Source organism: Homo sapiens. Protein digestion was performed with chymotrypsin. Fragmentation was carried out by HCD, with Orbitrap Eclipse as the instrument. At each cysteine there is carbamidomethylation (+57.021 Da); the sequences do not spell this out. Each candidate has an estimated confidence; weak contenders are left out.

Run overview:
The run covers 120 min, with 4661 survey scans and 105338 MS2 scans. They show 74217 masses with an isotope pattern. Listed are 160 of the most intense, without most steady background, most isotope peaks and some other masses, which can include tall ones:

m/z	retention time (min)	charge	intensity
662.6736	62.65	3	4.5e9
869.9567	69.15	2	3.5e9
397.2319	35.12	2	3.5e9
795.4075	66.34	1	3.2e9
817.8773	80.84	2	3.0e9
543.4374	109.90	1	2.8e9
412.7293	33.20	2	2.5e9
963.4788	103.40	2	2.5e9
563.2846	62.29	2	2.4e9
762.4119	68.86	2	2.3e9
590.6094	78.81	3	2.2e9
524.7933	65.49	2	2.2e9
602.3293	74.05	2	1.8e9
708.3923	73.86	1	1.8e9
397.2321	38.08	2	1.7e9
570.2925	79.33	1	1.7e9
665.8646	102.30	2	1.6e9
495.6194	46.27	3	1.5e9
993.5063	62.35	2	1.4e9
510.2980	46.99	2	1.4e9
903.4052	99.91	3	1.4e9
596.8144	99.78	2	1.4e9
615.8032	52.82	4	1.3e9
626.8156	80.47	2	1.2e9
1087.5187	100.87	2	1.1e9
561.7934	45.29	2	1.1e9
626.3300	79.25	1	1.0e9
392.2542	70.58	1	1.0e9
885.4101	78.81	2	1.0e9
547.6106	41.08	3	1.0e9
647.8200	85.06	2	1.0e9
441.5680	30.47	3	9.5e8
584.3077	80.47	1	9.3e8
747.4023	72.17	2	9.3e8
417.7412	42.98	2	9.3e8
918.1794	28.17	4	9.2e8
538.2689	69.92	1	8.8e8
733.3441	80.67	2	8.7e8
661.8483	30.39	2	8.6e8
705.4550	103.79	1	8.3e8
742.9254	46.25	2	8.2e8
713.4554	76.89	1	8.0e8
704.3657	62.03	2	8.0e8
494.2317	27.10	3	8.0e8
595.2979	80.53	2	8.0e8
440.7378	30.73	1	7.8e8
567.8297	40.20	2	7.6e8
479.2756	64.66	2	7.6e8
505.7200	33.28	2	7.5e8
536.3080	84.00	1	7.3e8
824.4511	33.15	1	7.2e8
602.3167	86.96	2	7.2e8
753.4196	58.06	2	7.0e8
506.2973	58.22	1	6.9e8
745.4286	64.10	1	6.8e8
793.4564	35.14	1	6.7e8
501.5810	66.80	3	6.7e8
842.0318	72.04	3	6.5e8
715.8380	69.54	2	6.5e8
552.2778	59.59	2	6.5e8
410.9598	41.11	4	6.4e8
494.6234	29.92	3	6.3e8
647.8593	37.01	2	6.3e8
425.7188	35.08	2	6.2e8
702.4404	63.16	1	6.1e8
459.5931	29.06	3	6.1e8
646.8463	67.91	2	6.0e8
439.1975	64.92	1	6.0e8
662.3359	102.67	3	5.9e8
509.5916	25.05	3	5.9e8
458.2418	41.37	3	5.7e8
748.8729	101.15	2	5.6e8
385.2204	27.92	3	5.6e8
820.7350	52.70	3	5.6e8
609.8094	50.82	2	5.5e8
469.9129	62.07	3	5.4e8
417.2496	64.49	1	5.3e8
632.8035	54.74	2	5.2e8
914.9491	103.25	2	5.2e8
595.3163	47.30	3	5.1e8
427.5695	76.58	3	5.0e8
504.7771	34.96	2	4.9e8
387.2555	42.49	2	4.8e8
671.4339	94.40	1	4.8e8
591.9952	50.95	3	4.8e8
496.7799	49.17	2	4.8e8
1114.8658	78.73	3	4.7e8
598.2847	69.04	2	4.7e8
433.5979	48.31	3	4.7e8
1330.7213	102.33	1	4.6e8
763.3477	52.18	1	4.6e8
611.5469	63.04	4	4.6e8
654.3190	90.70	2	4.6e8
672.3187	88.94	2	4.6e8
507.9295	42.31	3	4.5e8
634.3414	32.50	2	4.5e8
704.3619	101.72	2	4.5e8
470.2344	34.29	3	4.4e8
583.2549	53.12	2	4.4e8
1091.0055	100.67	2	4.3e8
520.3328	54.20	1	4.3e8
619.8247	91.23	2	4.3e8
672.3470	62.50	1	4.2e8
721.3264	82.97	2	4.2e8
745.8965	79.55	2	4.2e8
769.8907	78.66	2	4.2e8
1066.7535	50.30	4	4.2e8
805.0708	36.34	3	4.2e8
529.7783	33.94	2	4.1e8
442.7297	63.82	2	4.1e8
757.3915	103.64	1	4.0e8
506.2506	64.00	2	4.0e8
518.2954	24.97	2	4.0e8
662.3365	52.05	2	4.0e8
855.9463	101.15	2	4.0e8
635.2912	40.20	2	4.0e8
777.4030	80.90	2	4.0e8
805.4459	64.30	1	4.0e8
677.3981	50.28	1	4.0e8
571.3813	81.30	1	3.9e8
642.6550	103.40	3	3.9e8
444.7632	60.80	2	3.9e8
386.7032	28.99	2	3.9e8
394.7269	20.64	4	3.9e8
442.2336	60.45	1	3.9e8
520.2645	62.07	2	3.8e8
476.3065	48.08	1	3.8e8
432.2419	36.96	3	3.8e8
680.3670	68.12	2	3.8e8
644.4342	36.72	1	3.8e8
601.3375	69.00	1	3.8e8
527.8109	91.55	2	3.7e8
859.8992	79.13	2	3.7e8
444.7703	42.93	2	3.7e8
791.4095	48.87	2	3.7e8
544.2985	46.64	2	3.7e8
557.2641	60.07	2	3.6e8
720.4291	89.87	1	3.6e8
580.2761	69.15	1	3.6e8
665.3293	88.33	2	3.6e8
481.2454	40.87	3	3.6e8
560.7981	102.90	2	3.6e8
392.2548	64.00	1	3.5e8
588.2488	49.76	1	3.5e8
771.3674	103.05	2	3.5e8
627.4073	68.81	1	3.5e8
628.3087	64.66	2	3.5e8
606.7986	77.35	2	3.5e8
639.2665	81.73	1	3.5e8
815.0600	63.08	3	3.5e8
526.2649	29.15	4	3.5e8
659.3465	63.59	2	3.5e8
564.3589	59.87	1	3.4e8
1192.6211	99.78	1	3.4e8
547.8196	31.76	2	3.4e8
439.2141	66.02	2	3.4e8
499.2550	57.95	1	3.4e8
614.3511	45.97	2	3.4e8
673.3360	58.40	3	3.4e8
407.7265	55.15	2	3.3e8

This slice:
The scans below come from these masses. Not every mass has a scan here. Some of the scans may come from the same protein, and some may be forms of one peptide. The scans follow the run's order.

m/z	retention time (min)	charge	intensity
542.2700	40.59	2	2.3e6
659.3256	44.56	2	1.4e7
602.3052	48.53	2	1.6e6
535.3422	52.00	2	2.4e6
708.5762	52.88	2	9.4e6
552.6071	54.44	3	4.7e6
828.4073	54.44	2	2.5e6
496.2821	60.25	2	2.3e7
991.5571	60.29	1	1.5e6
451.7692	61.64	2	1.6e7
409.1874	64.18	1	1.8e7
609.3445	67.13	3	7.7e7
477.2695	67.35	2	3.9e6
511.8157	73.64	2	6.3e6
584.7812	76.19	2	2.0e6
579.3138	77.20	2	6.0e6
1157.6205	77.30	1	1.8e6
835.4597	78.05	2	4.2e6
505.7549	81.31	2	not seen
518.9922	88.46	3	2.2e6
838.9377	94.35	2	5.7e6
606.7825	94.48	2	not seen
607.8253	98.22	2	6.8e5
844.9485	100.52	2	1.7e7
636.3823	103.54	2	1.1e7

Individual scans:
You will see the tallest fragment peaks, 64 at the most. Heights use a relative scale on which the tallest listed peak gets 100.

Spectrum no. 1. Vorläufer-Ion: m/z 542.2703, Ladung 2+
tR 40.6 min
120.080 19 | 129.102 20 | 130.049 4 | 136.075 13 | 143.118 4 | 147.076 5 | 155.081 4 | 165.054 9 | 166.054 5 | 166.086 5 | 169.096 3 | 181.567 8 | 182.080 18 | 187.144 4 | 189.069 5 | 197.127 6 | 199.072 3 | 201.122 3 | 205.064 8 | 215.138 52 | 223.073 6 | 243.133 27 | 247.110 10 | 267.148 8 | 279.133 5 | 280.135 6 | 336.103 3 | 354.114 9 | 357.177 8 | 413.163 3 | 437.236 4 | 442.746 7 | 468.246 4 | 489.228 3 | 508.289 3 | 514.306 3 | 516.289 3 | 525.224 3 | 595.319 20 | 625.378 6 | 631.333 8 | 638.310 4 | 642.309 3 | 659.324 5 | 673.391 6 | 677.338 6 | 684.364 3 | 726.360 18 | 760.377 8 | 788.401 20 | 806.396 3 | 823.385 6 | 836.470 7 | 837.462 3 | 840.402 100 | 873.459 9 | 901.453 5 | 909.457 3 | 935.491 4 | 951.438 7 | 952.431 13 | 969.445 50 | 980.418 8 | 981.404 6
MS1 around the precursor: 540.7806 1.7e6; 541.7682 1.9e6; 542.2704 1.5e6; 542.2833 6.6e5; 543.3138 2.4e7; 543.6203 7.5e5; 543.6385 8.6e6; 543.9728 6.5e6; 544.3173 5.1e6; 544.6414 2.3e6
Matched peaks: 182.080 (y1), 508.289 (y4), 595.319 (y5), 726.360 (y6), 840.402 (y7), 969.445 (y8), 243.133 (b2), 357.177 (b3), 901.453 (b8), 951.438 (y8-H2O), 215.138 (a2), 873.459 (a8), 136.075 (immonium Y)
Proposed sequence: IENMSRGIY as its M+1 isotope (confidence 99%)

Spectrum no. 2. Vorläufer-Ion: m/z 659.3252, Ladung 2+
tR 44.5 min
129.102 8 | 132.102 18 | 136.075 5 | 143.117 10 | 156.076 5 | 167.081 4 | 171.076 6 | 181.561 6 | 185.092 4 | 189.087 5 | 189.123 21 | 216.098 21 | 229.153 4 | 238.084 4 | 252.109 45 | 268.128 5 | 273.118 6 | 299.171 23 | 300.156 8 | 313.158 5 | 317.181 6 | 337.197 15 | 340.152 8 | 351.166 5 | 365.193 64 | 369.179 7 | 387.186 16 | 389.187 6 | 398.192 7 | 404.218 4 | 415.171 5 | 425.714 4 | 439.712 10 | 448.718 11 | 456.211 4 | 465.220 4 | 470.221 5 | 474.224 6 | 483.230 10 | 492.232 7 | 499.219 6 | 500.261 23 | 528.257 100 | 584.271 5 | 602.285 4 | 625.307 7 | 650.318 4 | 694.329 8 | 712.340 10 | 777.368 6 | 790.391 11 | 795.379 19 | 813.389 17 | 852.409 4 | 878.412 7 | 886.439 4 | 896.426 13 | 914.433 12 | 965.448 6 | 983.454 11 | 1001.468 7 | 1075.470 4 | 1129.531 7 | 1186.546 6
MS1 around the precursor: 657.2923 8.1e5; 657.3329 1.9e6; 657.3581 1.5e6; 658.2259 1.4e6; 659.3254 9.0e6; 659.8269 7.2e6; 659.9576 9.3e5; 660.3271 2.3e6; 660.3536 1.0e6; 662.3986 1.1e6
Matched peaks: 132.102 (y1), 189.123 (y2), 317.181 (y3), 404.218 (y4), 790.391 (y8), 252.109 (b3), 365.193 (b4), 528.257 (b5), 625.307 (b6), 313.158 (b6²⁺), 712.340 (b7), 813.389 (b8), 914.433 (b9), 1001.468 (b10), 1129.531 (b11), 1186.546 (b12), 299.171 (y3-H2O), 300.156 (y3-NH3), 387.186 (y4-NH3), 694.329 (b7-H2O), 795.379 (b8-H2O), 398.192 (b8-H2O²⁺), 896.426 (b9-H2O), 448.718 (b9-H2O²⁺), 983.454 (b10-H2O), 492.232 (b10-H2O²⁺), 337.197 (a4), 500.261 (a5), 886.439 (a9), 650.318 (precursor-H2O²⁺), 167.081 (int. PS-H2O), 171.076 (int. ST-H2O), 185.092 (int. PS), 189.087 (int. ST), 216.098 (int. SQ), 273.118 (int. SQG), 136.075 (immonium Y)
Proposed sequence: GGHLYPSTTSQGL (confidence 99%)

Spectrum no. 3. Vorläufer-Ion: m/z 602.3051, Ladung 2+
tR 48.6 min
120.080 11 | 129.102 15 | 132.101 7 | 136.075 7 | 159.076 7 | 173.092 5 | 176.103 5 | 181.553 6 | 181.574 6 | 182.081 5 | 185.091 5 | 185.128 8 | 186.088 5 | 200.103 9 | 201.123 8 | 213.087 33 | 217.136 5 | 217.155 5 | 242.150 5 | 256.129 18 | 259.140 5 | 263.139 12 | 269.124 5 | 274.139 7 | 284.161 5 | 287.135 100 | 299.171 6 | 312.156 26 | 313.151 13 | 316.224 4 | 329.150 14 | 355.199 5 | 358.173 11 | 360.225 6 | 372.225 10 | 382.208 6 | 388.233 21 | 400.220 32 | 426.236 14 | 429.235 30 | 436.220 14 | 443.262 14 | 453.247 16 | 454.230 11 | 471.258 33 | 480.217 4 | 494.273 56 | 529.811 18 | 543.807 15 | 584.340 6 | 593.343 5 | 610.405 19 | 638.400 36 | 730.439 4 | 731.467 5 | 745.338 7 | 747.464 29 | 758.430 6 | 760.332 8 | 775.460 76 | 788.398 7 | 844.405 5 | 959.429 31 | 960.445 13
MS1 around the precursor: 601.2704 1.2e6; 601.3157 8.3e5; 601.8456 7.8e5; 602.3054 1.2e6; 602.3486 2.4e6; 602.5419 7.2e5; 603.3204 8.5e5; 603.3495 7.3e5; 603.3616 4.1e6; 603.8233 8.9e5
Matched peaks: 132.101 (y1), 200.103 (b2), 745.338 (b6), 844.405 (b7), 959.429 (b8), 480.217 (b8²⁺)
Proposed sequence: AQQCKEVDIL (confidence 90%)

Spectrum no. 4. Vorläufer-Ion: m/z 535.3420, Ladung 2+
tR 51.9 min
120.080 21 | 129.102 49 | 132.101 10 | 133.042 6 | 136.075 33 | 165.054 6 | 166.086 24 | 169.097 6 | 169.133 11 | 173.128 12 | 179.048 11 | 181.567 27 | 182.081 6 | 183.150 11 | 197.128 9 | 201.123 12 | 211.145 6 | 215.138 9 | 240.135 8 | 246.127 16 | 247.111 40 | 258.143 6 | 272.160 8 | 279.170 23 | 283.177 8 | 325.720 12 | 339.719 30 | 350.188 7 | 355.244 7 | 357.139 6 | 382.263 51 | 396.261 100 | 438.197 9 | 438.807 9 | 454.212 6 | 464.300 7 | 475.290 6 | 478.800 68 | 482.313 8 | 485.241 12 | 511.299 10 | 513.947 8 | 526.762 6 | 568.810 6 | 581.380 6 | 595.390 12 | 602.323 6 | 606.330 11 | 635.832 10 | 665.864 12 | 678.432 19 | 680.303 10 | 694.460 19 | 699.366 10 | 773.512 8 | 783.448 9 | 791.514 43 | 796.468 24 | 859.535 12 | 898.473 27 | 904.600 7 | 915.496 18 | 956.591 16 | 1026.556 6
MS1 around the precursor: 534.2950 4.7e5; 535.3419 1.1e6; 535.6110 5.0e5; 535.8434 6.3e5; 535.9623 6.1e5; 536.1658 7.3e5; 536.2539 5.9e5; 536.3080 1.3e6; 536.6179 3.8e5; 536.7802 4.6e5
Matched peaks: 166.086 (y1), 279.170 (y2), 475.290 (y4), 859.535 (y8), 956.591 (y9), 478.800 (y9²⁺), 211.145 (b2), 396.261 (b4), 595.390 (b6), 791.514 (b8), 904.600 (b9), 773.512 (b8-H2O), 183.150 (a2), 283.177 (int. PGK), 120.080 (immonium F)
Proposed sequence: IPGKKAPVLF (confidence 99%)

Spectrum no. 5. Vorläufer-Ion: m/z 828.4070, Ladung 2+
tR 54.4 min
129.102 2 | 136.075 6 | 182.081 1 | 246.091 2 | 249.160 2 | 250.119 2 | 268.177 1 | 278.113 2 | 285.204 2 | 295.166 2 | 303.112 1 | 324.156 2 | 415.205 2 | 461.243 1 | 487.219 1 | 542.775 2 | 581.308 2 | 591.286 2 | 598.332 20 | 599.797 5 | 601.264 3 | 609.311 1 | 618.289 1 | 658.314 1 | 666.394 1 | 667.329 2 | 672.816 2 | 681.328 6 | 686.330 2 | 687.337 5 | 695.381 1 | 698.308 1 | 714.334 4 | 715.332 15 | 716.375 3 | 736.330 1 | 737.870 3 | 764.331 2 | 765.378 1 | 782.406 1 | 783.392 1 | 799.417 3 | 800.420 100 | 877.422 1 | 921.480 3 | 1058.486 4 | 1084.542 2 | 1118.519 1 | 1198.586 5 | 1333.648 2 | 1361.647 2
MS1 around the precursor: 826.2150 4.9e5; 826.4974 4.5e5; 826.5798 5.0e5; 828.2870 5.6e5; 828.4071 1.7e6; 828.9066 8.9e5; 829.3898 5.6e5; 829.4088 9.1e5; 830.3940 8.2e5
Matched peaks: 182.081 (y1), 295.166 (y2), 1058.486 (y8), 285.204 (b2), 598.332 (b5), 695.381 (b6), 921.480 (b8), 461.243 (b8²⁺), 1084.542 (b9), 542.775 (b9²⁺), 1198.586 (b10), 599.797 (b10²⁺), 1361.647 (b11), 681.328 (b11²⁺), 737.870 (b12²⁺), 268.177 (b2-NH3), 581.308 (b5-NH3), 591.286 (b10-NH3²⁺), 672.816 (b11-NH3²⁺), 1333.648 (a11), 324.156 (int. PPE), 487.219 (int. PPEY), 601.264 (int. PPEYN), 764.331 (int. PPEYNY), 136.075 (immonium Y)
Proposed sequence: KRPTDPPEYNYLY (confidence 99%)

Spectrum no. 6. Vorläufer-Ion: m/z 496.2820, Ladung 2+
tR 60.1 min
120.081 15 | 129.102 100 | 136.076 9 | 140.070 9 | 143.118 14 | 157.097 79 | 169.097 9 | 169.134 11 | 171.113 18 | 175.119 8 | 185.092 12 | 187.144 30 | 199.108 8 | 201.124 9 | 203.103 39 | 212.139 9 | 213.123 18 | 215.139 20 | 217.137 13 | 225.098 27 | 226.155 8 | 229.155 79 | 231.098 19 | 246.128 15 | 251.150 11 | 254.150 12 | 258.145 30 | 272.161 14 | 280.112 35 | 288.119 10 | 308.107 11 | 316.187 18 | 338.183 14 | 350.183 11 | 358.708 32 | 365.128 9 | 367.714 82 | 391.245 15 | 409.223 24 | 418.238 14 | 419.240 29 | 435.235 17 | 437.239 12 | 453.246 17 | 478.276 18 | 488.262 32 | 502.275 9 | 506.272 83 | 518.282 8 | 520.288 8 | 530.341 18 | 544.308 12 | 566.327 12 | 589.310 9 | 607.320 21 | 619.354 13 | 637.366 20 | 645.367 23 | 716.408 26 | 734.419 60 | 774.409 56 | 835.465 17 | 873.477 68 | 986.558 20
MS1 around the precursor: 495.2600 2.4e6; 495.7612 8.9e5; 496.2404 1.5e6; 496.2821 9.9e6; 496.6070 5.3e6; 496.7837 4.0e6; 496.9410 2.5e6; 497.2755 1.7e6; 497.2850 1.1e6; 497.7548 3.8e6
Matched peaks: 229.155 (y2), 316.187 (y3), 453.246 (y4), 566.327 (y5), 637.366 (y6), 734.419 (y7), 367.714 (y7²⁺), 835.465 (y8), 418.238 (y8²⁺), 157.097 (b2), 258.145 (b3), 435.235 (y4-H2O), 619.354 (y6-H2O), 716.408 (y7-H2O), 358.708 (y7-H2O²⁺), 129.102 (a2), 169.097 (int. PA), 171.113 (int. TP-CO), 185.092 (int. SP), 199.108 (int. TP), 201.124 (int. VT), 225.098 (int. HS), 251.150 (int. LH), 338.183 (int. LHS), 419.240 (int. PALH), 506.272 (int. PALHS)
Proposed sequence: GVTPALHSPL (confidence 99%)

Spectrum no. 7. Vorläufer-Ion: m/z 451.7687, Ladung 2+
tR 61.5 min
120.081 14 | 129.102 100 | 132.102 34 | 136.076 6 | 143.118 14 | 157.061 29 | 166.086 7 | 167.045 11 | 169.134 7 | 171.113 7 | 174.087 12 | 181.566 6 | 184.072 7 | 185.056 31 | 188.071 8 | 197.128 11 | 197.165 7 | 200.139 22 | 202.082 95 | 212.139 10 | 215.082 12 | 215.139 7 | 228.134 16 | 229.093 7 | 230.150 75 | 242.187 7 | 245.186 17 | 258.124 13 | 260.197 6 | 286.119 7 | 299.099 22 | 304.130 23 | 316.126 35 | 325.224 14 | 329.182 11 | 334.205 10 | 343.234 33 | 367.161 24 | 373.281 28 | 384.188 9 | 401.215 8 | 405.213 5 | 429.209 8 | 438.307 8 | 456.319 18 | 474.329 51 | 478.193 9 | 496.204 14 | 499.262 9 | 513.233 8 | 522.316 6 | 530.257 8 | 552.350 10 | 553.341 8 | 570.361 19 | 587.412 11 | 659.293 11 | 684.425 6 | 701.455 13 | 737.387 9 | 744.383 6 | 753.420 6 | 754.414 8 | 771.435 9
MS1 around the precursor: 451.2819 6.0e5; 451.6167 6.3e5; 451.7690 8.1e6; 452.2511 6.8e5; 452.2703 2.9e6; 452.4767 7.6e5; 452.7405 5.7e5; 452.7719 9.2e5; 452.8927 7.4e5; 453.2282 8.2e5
Matched peaks: 132.102 (y1), 245.186 (y2), 373.281 (y3), 474.329 (y4), 587.412 (y5), 701.455 (y6), 202.082 (b2), 316.126 (b3), 429.209 (b4), 530.257 (b5), 771.435 (b7), 456.319 (y4-H2O), 684.425 (y6-NH3), 184.072 (b2-H2O), 185.056 (b2-NH3), 299.099 (b3-NH3), 513.233 (b5-NH3), 753.420 (b7-H2O), 754.414 (b7-NH3), 174.087 (a2), 401.215 (a4), 325.224 (int. ITK-H2O), 329.182 (int. NIT), 343.234 (int. ITK)
Proposed sequence: SNNITKLL (confidence 99%)

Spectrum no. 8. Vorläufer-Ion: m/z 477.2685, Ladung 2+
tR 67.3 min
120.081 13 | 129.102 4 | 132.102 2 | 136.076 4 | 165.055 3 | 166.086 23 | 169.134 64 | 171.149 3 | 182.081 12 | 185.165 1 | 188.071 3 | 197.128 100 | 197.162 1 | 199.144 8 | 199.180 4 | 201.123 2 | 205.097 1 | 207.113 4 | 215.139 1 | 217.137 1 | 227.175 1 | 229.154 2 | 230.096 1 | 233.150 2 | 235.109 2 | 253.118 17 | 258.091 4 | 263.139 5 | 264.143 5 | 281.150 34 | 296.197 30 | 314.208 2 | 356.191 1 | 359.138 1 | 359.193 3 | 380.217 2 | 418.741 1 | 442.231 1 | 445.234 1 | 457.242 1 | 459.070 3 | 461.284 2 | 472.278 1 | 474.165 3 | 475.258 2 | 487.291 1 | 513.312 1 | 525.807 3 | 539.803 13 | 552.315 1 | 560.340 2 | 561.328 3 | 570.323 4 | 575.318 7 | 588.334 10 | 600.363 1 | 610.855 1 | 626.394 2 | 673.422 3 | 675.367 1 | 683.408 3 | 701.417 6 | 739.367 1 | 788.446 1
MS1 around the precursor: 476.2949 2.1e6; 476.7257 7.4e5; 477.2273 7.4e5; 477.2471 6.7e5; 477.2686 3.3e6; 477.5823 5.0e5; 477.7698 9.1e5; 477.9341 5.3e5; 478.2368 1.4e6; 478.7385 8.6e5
Matched peaks: 166.086 (y1), 253.118 (y2), 588.334 (b6), 701.417 (b7), 788.446 (b8), 235.109 (y2-H2O), 356.191 (b4-H2O), 457.242 (b5-H2O), 570.323 (b6-H2O), 683.408 (b7-H2O), 560.340 (a6), 673.422 (a7), 120.081 (immonium F)
Proposed sequence: KTSGTLISF (confidence 99%)

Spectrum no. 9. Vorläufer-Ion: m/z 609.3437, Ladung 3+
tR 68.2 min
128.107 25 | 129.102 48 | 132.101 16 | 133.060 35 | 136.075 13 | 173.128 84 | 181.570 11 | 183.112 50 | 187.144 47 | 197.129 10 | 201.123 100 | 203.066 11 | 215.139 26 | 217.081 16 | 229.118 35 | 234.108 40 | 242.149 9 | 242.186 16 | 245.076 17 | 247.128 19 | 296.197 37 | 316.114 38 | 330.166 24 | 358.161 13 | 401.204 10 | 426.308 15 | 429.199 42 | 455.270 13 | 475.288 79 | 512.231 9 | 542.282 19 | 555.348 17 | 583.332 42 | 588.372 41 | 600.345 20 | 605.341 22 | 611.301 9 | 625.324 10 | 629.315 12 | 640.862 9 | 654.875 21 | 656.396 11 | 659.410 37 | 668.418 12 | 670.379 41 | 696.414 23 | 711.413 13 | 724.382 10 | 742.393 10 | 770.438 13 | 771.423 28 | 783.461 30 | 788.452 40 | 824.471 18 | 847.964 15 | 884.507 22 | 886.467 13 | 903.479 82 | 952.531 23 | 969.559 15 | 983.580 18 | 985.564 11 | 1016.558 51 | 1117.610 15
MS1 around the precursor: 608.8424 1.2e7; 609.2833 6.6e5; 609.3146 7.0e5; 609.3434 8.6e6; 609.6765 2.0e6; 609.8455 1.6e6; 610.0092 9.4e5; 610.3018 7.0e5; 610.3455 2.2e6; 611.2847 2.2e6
Matched peaks: 132.101 (y1), 247.128 (y2), 455.270 (b5), 583.332 (b6), 696.414 (b7), 824.471 (b8), 952.531 (b10), 605.341 (b12²⁺), 654.875 (b13²⁺), 711.413 (b14²⁺), 847.964 (b17²⁺), 229.118 (y2-H2O), 668.418 (a7)
Proposed sequence: RVAGAQIQGAKEVLASDL (confidence 99%)

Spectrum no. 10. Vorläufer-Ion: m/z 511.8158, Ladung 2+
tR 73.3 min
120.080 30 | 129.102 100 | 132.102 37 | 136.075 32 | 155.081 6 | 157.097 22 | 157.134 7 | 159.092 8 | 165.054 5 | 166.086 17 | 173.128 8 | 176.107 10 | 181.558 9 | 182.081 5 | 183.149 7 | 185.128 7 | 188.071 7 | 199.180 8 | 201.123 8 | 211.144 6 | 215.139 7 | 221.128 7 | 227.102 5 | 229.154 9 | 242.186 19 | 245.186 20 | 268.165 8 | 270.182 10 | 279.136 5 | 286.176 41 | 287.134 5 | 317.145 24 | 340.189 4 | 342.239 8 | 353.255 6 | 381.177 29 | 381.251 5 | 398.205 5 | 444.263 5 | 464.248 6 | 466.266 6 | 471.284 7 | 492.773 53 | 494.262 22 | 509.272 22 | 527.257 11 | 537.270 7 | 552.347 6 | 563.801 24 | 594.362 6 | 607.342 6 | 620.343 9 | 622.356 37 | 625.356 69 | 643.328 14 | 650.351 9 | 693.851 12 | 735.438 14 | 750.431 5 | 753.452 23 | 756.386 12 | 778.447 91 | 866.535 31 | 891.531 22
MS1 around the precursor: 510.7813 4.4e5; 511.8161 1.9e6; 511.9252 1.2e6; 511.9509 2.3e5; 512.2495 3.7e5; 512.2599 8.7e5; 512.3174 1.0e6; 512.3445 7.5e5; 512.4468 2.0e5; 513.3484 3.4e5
Matched peaks: 132.102 (y1), 245.186 (y2), 471.284 (y4), 625.356 (y6), 753.452 (y7), 866.535 (y8), 157.097 (b2), 270.182 (b3), 552.347 (b6), 778.447 (b8), 891.531 (b9), 607.342 (y6-H2O), 735.438 (y7-H2O), 381.251 (b4-NH3), 268.165 (b6-NH3²⁺), 129.102 (a2), 242.186 (a3), 155.081 (int. PG), 227.102 (int. PE), 340.189 (int. PEL), 381.177 (int. PGPE), 494.262 (int. PGPEL)
Proposed sequence: GVLKPGPELL (confidence 99%)

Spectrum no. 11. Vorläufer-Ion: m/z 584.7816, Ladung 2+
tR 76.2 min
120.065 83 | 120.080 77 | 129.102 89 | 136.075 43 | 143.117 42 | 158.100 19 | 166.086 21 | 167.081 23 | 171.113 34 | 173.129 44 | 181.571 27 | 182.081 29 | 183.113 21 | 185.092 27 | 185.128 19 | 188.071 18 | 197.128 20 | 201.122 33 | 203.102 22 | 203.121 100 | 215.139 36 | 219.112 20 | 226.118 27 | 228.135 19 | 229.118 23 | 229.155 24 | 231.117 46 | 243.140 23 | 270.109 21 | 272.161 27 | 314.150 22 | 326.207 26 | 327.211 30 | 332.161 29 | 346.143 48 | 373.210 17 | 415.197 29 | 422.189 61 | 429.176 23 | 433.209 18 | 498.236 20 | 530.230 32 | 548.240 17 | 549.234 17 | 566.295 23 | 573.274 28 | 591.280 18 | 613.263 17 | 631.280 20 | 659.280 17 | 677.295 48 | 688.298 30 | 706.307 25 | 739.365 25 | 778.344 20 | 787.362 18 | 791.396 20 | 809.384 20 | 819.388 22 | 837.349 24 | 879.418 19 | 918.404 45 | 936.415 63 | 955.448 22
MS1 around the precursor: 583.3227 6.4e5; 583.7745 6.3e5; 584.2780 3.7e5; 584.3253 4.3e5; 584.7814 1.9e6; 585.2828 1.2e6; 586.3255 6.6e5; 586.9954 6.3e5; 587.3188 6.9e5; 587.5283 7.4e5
Matched peaks: 120.065 (y1), 231.117 (b2), 346.143 (b3), 530.230 (b5), 677.295 (b6), 778.344 (b7), 936.415 (b9), 215.139 (y2-H2O), 272.161 (y3-H2O), 373.210 (y4-H2O), 659.280 (b6-H2O), 918.404 (b9-H2O), 203.121 (a2), 314.150 (int. PSF-H2O), 332.161 (int. PSF), 433.209 (int. PSFT), 591.280 (int. PSFTTG), 120.080 (immonium F)
Proposed sequence: MVDPSFTTGIT (confidence 99%)

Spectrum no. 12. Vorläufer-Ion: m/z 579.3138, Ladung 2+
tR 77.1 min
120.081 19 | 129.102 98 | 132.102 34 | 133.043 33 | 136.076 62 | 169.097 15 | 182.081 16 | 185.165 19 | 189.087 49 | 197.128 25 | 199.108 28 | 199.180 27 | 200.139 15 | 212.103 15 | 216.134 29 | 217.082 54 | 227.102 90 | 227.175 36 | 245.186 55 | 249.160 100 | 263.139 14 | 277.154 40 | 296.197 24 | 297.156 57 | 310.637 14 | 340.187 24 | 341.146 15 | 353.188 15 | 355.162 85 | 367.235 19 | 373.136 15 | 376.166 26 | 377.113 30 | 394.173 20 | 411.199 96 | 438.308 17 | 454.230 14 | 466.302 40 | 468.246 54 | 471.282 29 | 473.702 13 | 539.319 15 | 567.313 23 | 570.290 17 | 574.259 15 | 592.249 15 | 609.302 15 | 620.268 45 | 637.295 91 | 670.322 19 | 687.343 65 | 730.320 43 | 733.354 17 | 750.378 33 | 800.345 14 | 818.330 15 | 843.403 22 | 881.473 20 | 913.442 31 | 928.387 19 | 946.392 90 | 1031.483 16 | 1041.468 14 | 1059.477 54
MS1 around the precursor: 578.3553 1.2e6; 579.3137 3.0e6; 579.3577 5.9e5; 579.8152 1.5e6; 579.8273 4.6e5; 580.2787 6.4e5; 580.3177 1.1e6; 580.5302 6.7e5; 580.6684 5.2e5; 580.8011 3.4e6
Matched peaks: 132.102 (y1), 245.186 (y2), 471.282 (y4), 881.473 (y8), 277.154 (b2), 687.343 (b6), 913.442 (b8), 227.175 (y2-H2O), 567.313 (y5-H2O), 670.322 (b6-NH3), 249.160 (a2), 297.156 (int. PAQ), 340.187 (int. PEL), 341.146 (int. NPE), 411.199 (int. PAQN), 454.230 (int. NPEL), 637.295 (int. PAQNPE), 136.076 (immonium Y)
Proposed sequence: IYPAQNPELL (confidence 85%)

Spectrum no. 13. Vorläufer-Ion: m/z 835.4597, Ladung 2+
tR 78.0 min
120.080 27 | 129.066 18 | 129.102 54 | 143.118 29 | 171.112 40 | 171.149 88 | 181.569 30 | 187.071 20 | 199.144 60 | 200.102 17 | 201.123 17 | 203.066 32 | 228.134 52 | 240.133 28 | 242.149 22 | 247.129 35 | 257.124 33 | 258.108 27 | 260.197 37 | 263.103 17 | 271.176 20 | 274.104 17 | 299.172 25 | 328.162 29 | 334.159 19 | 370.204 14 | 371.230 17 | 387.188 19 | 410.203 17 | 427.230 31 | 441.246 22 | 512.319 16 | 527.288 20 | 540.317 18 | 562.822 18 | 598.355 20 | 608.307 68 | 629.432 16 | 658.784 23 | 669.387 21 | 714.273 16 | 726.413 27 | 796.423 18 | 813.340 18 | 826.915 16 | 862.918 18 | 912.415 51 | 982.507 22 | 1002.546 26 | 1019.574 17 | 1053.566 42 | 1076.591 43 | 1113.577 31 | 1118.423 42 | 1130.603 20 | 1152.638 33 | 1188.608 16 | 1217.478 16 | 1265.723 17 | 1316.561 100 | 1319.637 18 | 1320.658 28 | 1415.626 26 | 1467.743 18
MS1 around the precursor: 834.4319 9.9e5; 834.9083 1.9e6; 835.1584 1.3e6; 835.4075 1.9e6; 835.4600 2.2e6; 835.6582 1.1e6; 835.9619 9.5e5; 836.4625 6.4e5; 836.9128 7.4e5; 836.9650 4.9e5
Against scan 9, this peptide measures about 156.10 Da lighter. Shared peaks include that scan's y2. Moved by the same mass, divided by the ion's charge: that scan's b5 to 299.172 (b4 here), b6 to 427.230 (b5 here), b7 to 540.317 (b6 here), b10 to 796.423 (b9 here), b12²⁺ to 527.288 (b11²⁺ here).
Matched peaks: 247.129 (y2), 334.159 (y3), 1002.546 (y10), 1130.603 (y11), 171.112 (b2), 228.134 (b3), 299.172 (b4), 427.230 (b5), 540.317 (b6), 796.423 (b9), 1053.566 (b11), 527.288 (b11²⁺), 1152.638 (b12), 1265.723 (b13), 387.188 (y4-H2O), 1113.577 (y11-NH3), 410.203 (b5-NH3), 143.118 (a2), 271.176 (a4), 512.319 (a6), 200.102 (int. AGA), 257.124 (int. GAQ), 274.104 (int. ASD), 328.162 (int. AGAQ), 371.230 (int. VLAS), 441.246 (int. AQIQ)
Proposed sequence: VAGAQIQGAKEVLASDL (confidence 99%)

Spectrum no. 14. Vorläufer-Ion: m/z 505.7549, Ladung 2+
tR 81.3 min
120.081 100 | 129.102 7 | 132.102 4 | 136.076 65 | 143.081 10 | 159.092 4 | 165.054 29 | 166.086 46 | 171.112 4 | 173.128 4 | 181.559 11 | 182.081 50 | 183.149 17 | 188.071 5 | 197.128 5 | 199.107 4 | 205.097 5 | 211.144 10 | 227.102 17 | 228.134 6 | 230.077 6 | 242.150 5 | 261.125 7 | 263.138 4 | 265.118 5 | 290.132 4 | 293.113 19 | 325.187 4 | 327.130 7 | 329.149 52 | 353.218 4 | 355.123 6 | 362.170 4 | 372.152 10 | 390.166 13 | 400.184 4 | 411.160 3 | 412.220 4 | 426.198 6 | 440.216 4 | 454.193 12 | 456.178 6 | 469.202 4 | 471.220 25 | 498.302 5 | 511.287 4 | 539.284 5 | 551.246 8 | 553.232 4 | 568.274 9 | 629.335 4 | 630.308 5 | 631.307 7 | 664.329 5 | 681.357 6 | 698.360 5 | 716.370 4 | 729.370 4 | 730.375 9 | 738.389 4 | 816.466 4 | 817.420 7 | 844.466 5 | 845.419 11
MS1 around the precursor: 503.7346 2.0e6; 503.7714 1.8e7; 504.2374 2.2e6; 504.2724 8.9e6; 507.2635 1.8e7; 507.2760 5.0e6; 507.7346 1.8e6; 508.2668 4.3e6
Matched peaks: 182.081 (y1), 329.149 (y2), 539.284 (y4), 143.081 (b2), 242.150 (b3), 471.220 (b5), 568.274 (b6), 681.357 (b7), 454.193 (b5-NH3), 551.246 (b6-NH3), 664.329 (b7-NH3), 171.112 (int. AV), 183.149 (int. PI-CO), 211.144 (int. PI), 230.077 (int. DN), 325.187 (int. NPI), 327.130 (int. DNP), 400.184 (int. AVDN), 426.198 (int. VDNP), 440.216 (int. DNPI), 120.081 (immonium F), 136.076 (immonium Y)
Proposed sequence: AAVDNPIFY as its M+1 isotope (confidence 99%)

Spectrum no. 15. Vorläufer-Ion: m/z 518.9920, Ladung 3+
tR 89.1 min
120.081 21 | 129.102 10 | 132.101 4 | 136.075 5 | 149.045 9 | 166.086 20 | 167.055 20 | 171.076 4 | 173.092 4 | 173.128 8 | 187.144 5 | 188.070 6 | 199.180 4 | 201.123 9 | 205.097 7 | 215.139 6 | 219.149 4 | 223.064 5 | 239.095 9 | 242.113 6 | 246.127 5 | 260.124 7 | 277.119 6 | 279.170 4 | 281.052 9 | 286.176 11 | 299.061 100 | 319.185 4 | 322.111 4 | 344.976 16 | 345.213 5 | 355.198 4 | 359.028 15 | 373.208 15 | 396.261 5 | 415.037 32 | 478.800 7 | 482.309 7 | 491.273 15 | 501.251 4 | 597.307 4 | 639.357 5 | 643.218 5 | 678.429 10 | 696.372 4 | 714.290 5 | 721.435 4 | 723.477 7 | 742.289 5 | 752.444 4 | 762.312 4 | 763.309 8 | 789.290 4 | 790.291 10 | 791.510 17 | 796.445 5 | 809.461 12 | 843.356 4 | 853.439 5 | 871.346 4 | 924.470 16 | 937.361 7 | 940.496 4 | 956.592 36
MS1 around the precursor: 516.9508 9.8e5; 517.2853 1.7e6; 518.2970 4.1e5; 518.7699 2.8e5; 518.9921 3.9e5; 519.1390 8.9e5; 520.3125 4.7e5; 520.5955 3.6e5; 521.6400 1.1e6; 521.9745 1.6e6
Against scan 4, the neutral mass is about 485.28 Da heavier. Recurring here: that scan's y1, y2, y9 and y9²⁺.
Matched peaks: 166.086 (y1), 279.170 (y2), 956.592 (y9), 478.800 (y9²⁺), 721.435 (y14²⁺), 201.123 (b2), 373.208 (b4), 355.198 (b4-H2O), 173.128 (a2), 345.213 (a4), 242.113 (int. STA-H2O), 260.124 (int. STA), 286.176 (int. TAL), 396.261 (int. IPGK), 482.309 (int. PGKKA), 120.081 (immonium F)
Proposed sequence: ISTALIPGKKAPVLF (confidence 90%)

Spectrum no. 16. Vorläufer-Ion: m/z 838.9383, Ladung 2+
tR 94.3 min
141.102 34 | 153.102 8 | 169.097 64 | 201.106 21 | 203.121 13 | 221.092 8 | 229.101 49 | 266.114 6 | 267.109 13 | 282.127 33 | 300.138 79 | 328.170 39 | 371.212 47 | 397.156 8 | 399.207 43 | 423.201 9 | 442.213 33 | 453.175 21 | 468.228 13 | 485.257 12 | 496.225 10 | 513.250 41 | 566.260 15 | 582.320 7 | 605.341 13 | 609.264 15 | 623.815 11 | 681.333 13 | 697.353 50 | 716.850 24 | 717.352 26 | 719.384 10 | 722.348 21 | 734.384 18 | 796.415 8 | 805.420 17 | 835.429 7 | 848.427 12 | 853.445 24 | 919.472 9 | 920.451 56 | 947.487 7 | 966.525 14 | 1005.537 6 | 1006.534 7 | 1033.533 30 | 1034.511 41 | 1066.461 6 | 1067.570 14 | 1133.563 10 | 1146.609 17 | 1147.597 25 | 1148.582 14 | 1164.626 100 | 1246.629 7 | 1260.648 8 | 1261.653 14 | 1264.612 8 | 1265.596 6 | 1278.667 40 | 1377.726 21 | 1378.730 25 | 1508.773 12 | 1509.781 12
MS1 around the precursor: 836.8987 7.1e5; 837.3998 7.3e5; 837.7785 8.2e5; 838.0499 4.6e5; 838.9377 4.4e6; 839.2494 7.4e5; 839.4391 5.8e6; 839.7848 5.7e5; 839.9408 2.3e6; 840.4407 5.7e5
Matched peaks: 697.353 (y6), 796.415 (y7), 853.445 (y8), 966.525 (y9), 1067.570 (y10), 1164.626 (y11), 1278.667 (y12), 1377.726 (y13), 1508.773 (y14), 169.097 (b2), 300.138 (b3), 399.207 (b4), 513.250 (b5), 1246.629 (b12), 623.815 (b12²⁺), 716.850 (b14²⁺), 835.429 (y8-H2O), 1146.609 (y11-H2O), 1260.648 (y12-H2O), 1261.653 (y12-NH3), 282.127 (b3-H2O), 496.225 (b5-NH3), 141.102 (a2), 371.212 (a4), 485.257 (a5), 201.106 (int. PM-CO), 229.101 (int. PM), 267.109 (int. HE), 328.170 (int. PMV), 423.201 (int. GVHE), 442.213 (int. PMVN), 453.175 (int. HEAD), 605.341 (int. PTLGVH), 717.352 (b14²⁺+i), 1378.730 (y13+i), 1509.781 (y14+i)
Proposed sequence: APMVNPTLGVHEADLL (confidence 99%)

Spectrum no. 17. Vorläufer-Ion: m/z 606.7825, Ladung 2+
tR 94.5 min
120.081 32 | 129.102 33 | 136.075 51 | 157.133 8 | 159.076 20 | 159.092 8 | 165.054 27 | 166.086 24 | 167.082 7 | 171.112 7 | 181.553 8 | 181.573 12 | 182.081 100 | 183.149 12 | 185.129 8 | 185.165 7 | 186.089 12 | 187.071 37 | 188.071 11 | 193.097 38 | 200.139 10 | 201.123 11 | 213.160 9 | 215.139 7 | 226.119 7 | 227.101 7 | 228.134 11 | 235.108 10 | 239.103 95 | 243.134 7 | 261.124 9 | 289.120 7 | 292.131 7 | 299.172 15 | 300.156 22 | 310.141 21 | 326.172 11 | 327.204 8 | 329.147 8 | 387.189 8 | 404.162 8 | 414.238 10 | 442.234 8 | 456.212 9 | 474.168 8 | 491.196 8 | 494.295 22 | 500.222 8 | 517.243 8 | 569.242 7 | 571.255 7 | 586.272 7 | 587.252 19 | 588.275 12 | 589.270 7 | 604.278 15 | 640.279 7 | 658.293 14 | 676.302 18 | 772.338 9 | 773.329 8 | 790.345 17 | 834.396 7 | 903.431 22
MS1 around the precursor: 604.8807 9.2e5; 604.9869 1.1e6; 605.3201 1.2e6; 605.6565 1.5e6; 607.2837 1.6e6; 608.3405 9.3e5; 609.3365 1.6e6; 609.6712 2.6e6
Matched peaks: 182.081 (y1), 239.103 (y2), 310.141 (y3), 187.071 (b2), 300.156 (b3), 387.189 (b4), 676.302 (b7), 790.345 (b8), 903.431 (b9), 292.131 (y3-H2O), 456.212 (b5-H2O), 587.252 (b6-H2O), 658.293 (b7-H2O), 772.338 (b8-H2O), 159.076 (a2), 157.133 (int. AL-CO), 185.129 (int. AL), 186.089 (int. AN), 200.139 (int. NI-CO), 201.123 (int. LS), 228.134 (int. NI), 299.172 (int. ANI), 404.162 (int. SMAN), 136.075 (immonium Y)
Proposed sequence: DALSSMANIAGY (confidence 99%)

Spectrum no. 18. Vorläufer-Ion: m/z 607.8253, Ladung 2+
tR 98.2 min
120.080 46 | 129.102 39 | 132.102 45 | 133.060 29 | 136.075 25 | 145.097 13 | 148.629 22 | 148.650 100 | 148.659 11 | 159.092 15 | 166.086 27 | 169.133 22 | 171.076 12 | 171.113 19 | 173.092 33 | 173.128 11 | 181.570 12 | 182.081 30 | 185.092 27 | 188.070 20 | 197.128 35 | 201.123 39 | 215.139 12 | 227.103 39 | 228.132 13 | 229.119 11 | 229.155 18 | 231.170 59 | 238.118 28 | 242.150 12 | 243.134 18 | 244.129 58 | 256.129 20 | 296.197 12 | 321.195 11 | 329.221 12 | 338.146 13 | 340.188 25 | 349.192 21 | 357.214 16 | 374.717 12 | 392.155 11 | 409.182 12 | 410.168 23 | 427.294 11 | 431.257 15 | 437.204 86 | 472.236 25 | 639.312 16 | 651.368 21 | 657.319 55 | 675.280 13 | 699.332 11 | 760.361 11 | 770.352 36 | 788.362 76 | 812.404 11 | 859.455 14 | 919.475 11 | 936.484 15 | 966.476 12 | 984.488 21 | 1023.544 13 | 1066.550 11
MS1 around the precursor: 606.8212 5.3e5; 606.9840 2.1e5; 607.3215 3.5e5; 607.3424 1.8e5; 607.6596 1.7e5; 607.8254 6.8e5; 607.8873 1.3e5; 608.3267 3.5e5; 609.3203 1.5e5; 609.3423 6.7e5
Matched peaks: 132.102 (y1), 231.170 (y2), 427.294 (y4), 173.092 (b2), 244.129 (b3), 357.214 (b4), 657.319 (b8), 788.362 (b9), 984.488 (b11), 639.312 (b8-H2O), 770.352 (b9-H2O), 966.476 (b11-H2O), 145.097 (a2), 329.221 (a4), 228.132 (int. IGG), 242.150 (int. AIG), 296.197 (int. PVV)
Proposed sequence: TAAIGGADMPVVI (confidence 99%)

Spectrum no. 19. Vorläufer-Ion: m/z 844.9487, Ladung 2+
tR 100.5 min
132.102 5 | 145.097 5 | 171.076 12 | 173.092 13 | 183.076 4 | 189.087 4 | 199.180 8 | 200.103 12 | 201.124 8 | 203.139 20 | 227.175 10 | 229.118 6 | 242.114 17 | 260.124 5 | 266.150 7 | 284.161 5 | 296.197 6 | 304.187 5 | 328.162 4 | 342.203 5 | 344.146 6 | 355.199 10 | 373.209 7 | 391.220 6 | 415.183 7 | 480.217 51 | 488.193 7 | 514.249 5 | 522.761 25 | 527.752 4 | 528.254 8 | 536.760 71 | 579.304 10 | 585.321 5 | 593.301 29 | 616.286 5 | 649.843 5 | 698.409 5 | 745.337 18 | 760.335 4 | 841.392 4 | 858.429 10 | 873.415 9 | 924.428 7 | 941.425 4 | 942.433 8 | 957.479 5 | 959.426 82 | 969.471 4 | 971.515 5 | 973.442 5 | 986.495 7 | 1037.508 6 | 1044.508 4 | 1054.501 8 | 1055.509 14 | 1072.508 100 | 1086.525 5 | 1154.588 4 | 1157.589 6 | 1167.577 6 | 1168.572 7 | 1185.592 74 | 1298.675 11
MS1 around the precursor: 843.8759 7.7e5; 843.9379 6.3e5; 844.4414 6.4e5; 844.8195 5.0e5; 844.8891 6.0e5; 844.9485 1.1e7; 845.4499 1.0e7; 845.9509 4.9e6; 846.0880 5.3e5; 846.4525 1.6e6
Against scan 3, this peptide measures about 485.29 Da heavier. Recurring here: that scan's b2, b6, b8, b8²⁺ and y1.
Matched peaks: 132.102 (y1), 203.139 (y2), 304.187 (y3), 391.220 (y4), 200.103 (b2), 328.162 (b3), 488.193 (b4), 616.286 (b5), 745.337 (b6), 959.426 (b8), 480.217 (b8²⁺), 1072.508 (b9), 536.760 (b9²⁺), 1185.592 (b10), 593.301 (b10²⁺), 1298.675 (b11), 649.843 (b11²⁺), 373.209 (y4-H2O), 183.076 (b2-NH3), 1054.501 (b9-H2O), 527.752 (b9-H2O²⁺), 1167.577 (b10-H2O), 1168.572 (b10-NH3), 145.097 (int. TA-CO), 171.076 (int. ST-H2O), 173.092 (int. TA), 189.087 (int. ST), 199.180 (int. IL-CO), 201.124 (int. IS), 227.175 (int. IL), 229.118 (int. EV), 242.114 (int. STA-H2O), 260.124 (int. STA), 342.203 (int. DIL), 344.146 (int. EVD)
Proposed sequence: AQQCKEVDILISTAL (confidence 99%)

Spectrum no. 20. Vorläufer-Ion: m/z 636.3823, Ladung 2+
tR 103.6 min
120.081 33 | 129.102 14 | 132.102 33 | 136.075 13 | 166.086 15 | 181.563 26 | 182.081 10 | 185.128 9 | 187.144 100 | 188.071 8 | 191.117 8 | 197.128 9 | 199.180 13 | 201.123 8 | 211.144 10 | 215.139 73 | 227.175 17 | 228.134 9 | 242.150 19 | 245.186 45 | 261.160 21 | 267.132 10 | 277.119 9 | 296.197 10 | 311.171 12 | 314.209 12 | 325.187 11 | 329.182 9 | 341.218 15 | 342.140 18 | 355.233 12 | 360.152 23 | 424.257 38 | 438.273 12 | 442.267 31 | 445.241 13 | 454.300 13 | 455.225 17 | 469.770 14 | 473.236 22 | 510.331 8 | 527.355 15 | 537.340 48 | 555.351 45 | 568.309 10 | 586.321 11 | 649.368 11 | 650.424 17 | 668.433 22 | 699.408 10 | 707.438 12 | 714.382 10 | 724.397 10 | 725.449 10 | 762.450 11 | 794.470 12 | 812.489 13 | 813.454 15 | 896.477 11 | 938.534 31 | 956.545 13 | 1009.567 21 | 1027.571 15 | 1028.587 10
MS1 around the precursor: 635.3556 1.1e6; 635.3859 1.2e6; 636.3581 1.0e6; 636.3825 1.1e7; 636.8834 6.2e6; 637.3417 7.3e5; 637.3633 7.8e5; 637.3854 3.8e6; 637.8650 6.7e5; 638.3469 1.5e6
Matched peaks: 132.102 (y1), 245.186 (y2), 215.139 (b2), 314.209 (b3), 442.267 (b5), 555.351 (b6), 668.433 (b7), 725.449 (b8), 812.489 (b9), 956.545 (b11), 1027.571 (b12), 227.175 (y2-H2O), 355.233 (y4-H2O), 586.321 (y7-H2O), 699.408 (y8-H2O), 197.128 (b2-H2O), 296.197 (b3-H2O), 424.257 (b5-H2O), 537.340 (b6-H2O), 650.424 (b7-H2O), 707.438 (b8-H2O), 794.470 (b9-H2O), 938.534 (b11-H2O), 1009.567 (b12-H2O), 187.144 (a2), 527.355 (a6), 185.128 (int. AL), 228.134 (int. VGA), 242.150 (int. GAL), 329.182 (int. SGAI), 341.218 (int. IVGA)
Proposed sequence: TIVGALIGSSGAIL (confidence 99%)

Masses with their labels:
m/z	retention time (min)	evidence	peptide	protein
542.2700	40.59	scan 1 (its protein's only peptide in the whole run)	IENMSRGIY as its M+1 isotope	PHF6 (rests on one peptide)
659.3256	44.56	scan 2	GGHLYPSTTSQGL	NNT
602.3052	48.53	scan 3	AQQCKEVDIL	NNT
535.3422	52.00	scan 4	IPGKKAPVLF	NNT
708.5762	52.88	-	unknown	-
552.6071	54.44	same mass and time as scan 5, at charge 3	KRPTDPPEYNYLY	NNT
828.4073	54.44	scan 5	KRPTDPPEYNYLY	NNT
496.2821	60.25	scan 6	GVTPALHSPL	NNT
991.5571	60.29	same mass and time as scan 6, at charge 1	GVTPALHSPL	NNT
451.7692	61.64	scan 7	SNNITKLL	NNT
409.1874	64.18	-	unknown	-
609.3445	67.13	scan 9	RVAGAQIQGAKEVLASDL	NNT
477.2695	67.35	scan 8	KTSGTLISF	NNT
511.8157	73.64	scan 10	GVLKPGPELL	NNT
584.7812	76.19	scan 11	MVDPSFTTGIT	NNT
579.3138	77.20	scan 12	IYPAQNPELL	NNT
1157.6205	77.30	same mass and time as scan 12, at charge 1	IYPAQNPELL	NNT
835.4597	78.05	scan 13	VAGAQIQGAKEVLASDL	NNT
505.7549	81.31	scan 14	AAVDNPIFY as its M+1 isotope	NNT
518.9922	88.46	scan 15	ISTALIPGKKAPVLF	NNT
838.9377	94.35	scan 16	APMVNPTLGVHEADLL	NNT
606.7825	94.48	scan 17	DALSSMANIAGY	NNT
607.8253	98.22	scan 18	TAAIGGADMPVVI	NNT
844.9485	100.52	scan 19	AQQCKEVDILISTAL	NNT
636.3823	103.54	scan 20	TIVGALIGSSGAIL	NNT

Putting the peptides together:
- Scans 2, 3, 4, 5, 6, 7, 8, 9, 10, 11, 12, 13, 14, 15, 16, 17, 18, 19 and 20: 19 peptides of NAD(P) transhydrogenase, mitochondrial (NNT, Q13423). These scans cover residues 107-124, 130-164, 190-201, 305-329, 389-396, 518-527, 547-559, 586-598, 664-673, 796-806, 823-835, 859-872 and 1050-1058 of its 1086 residues.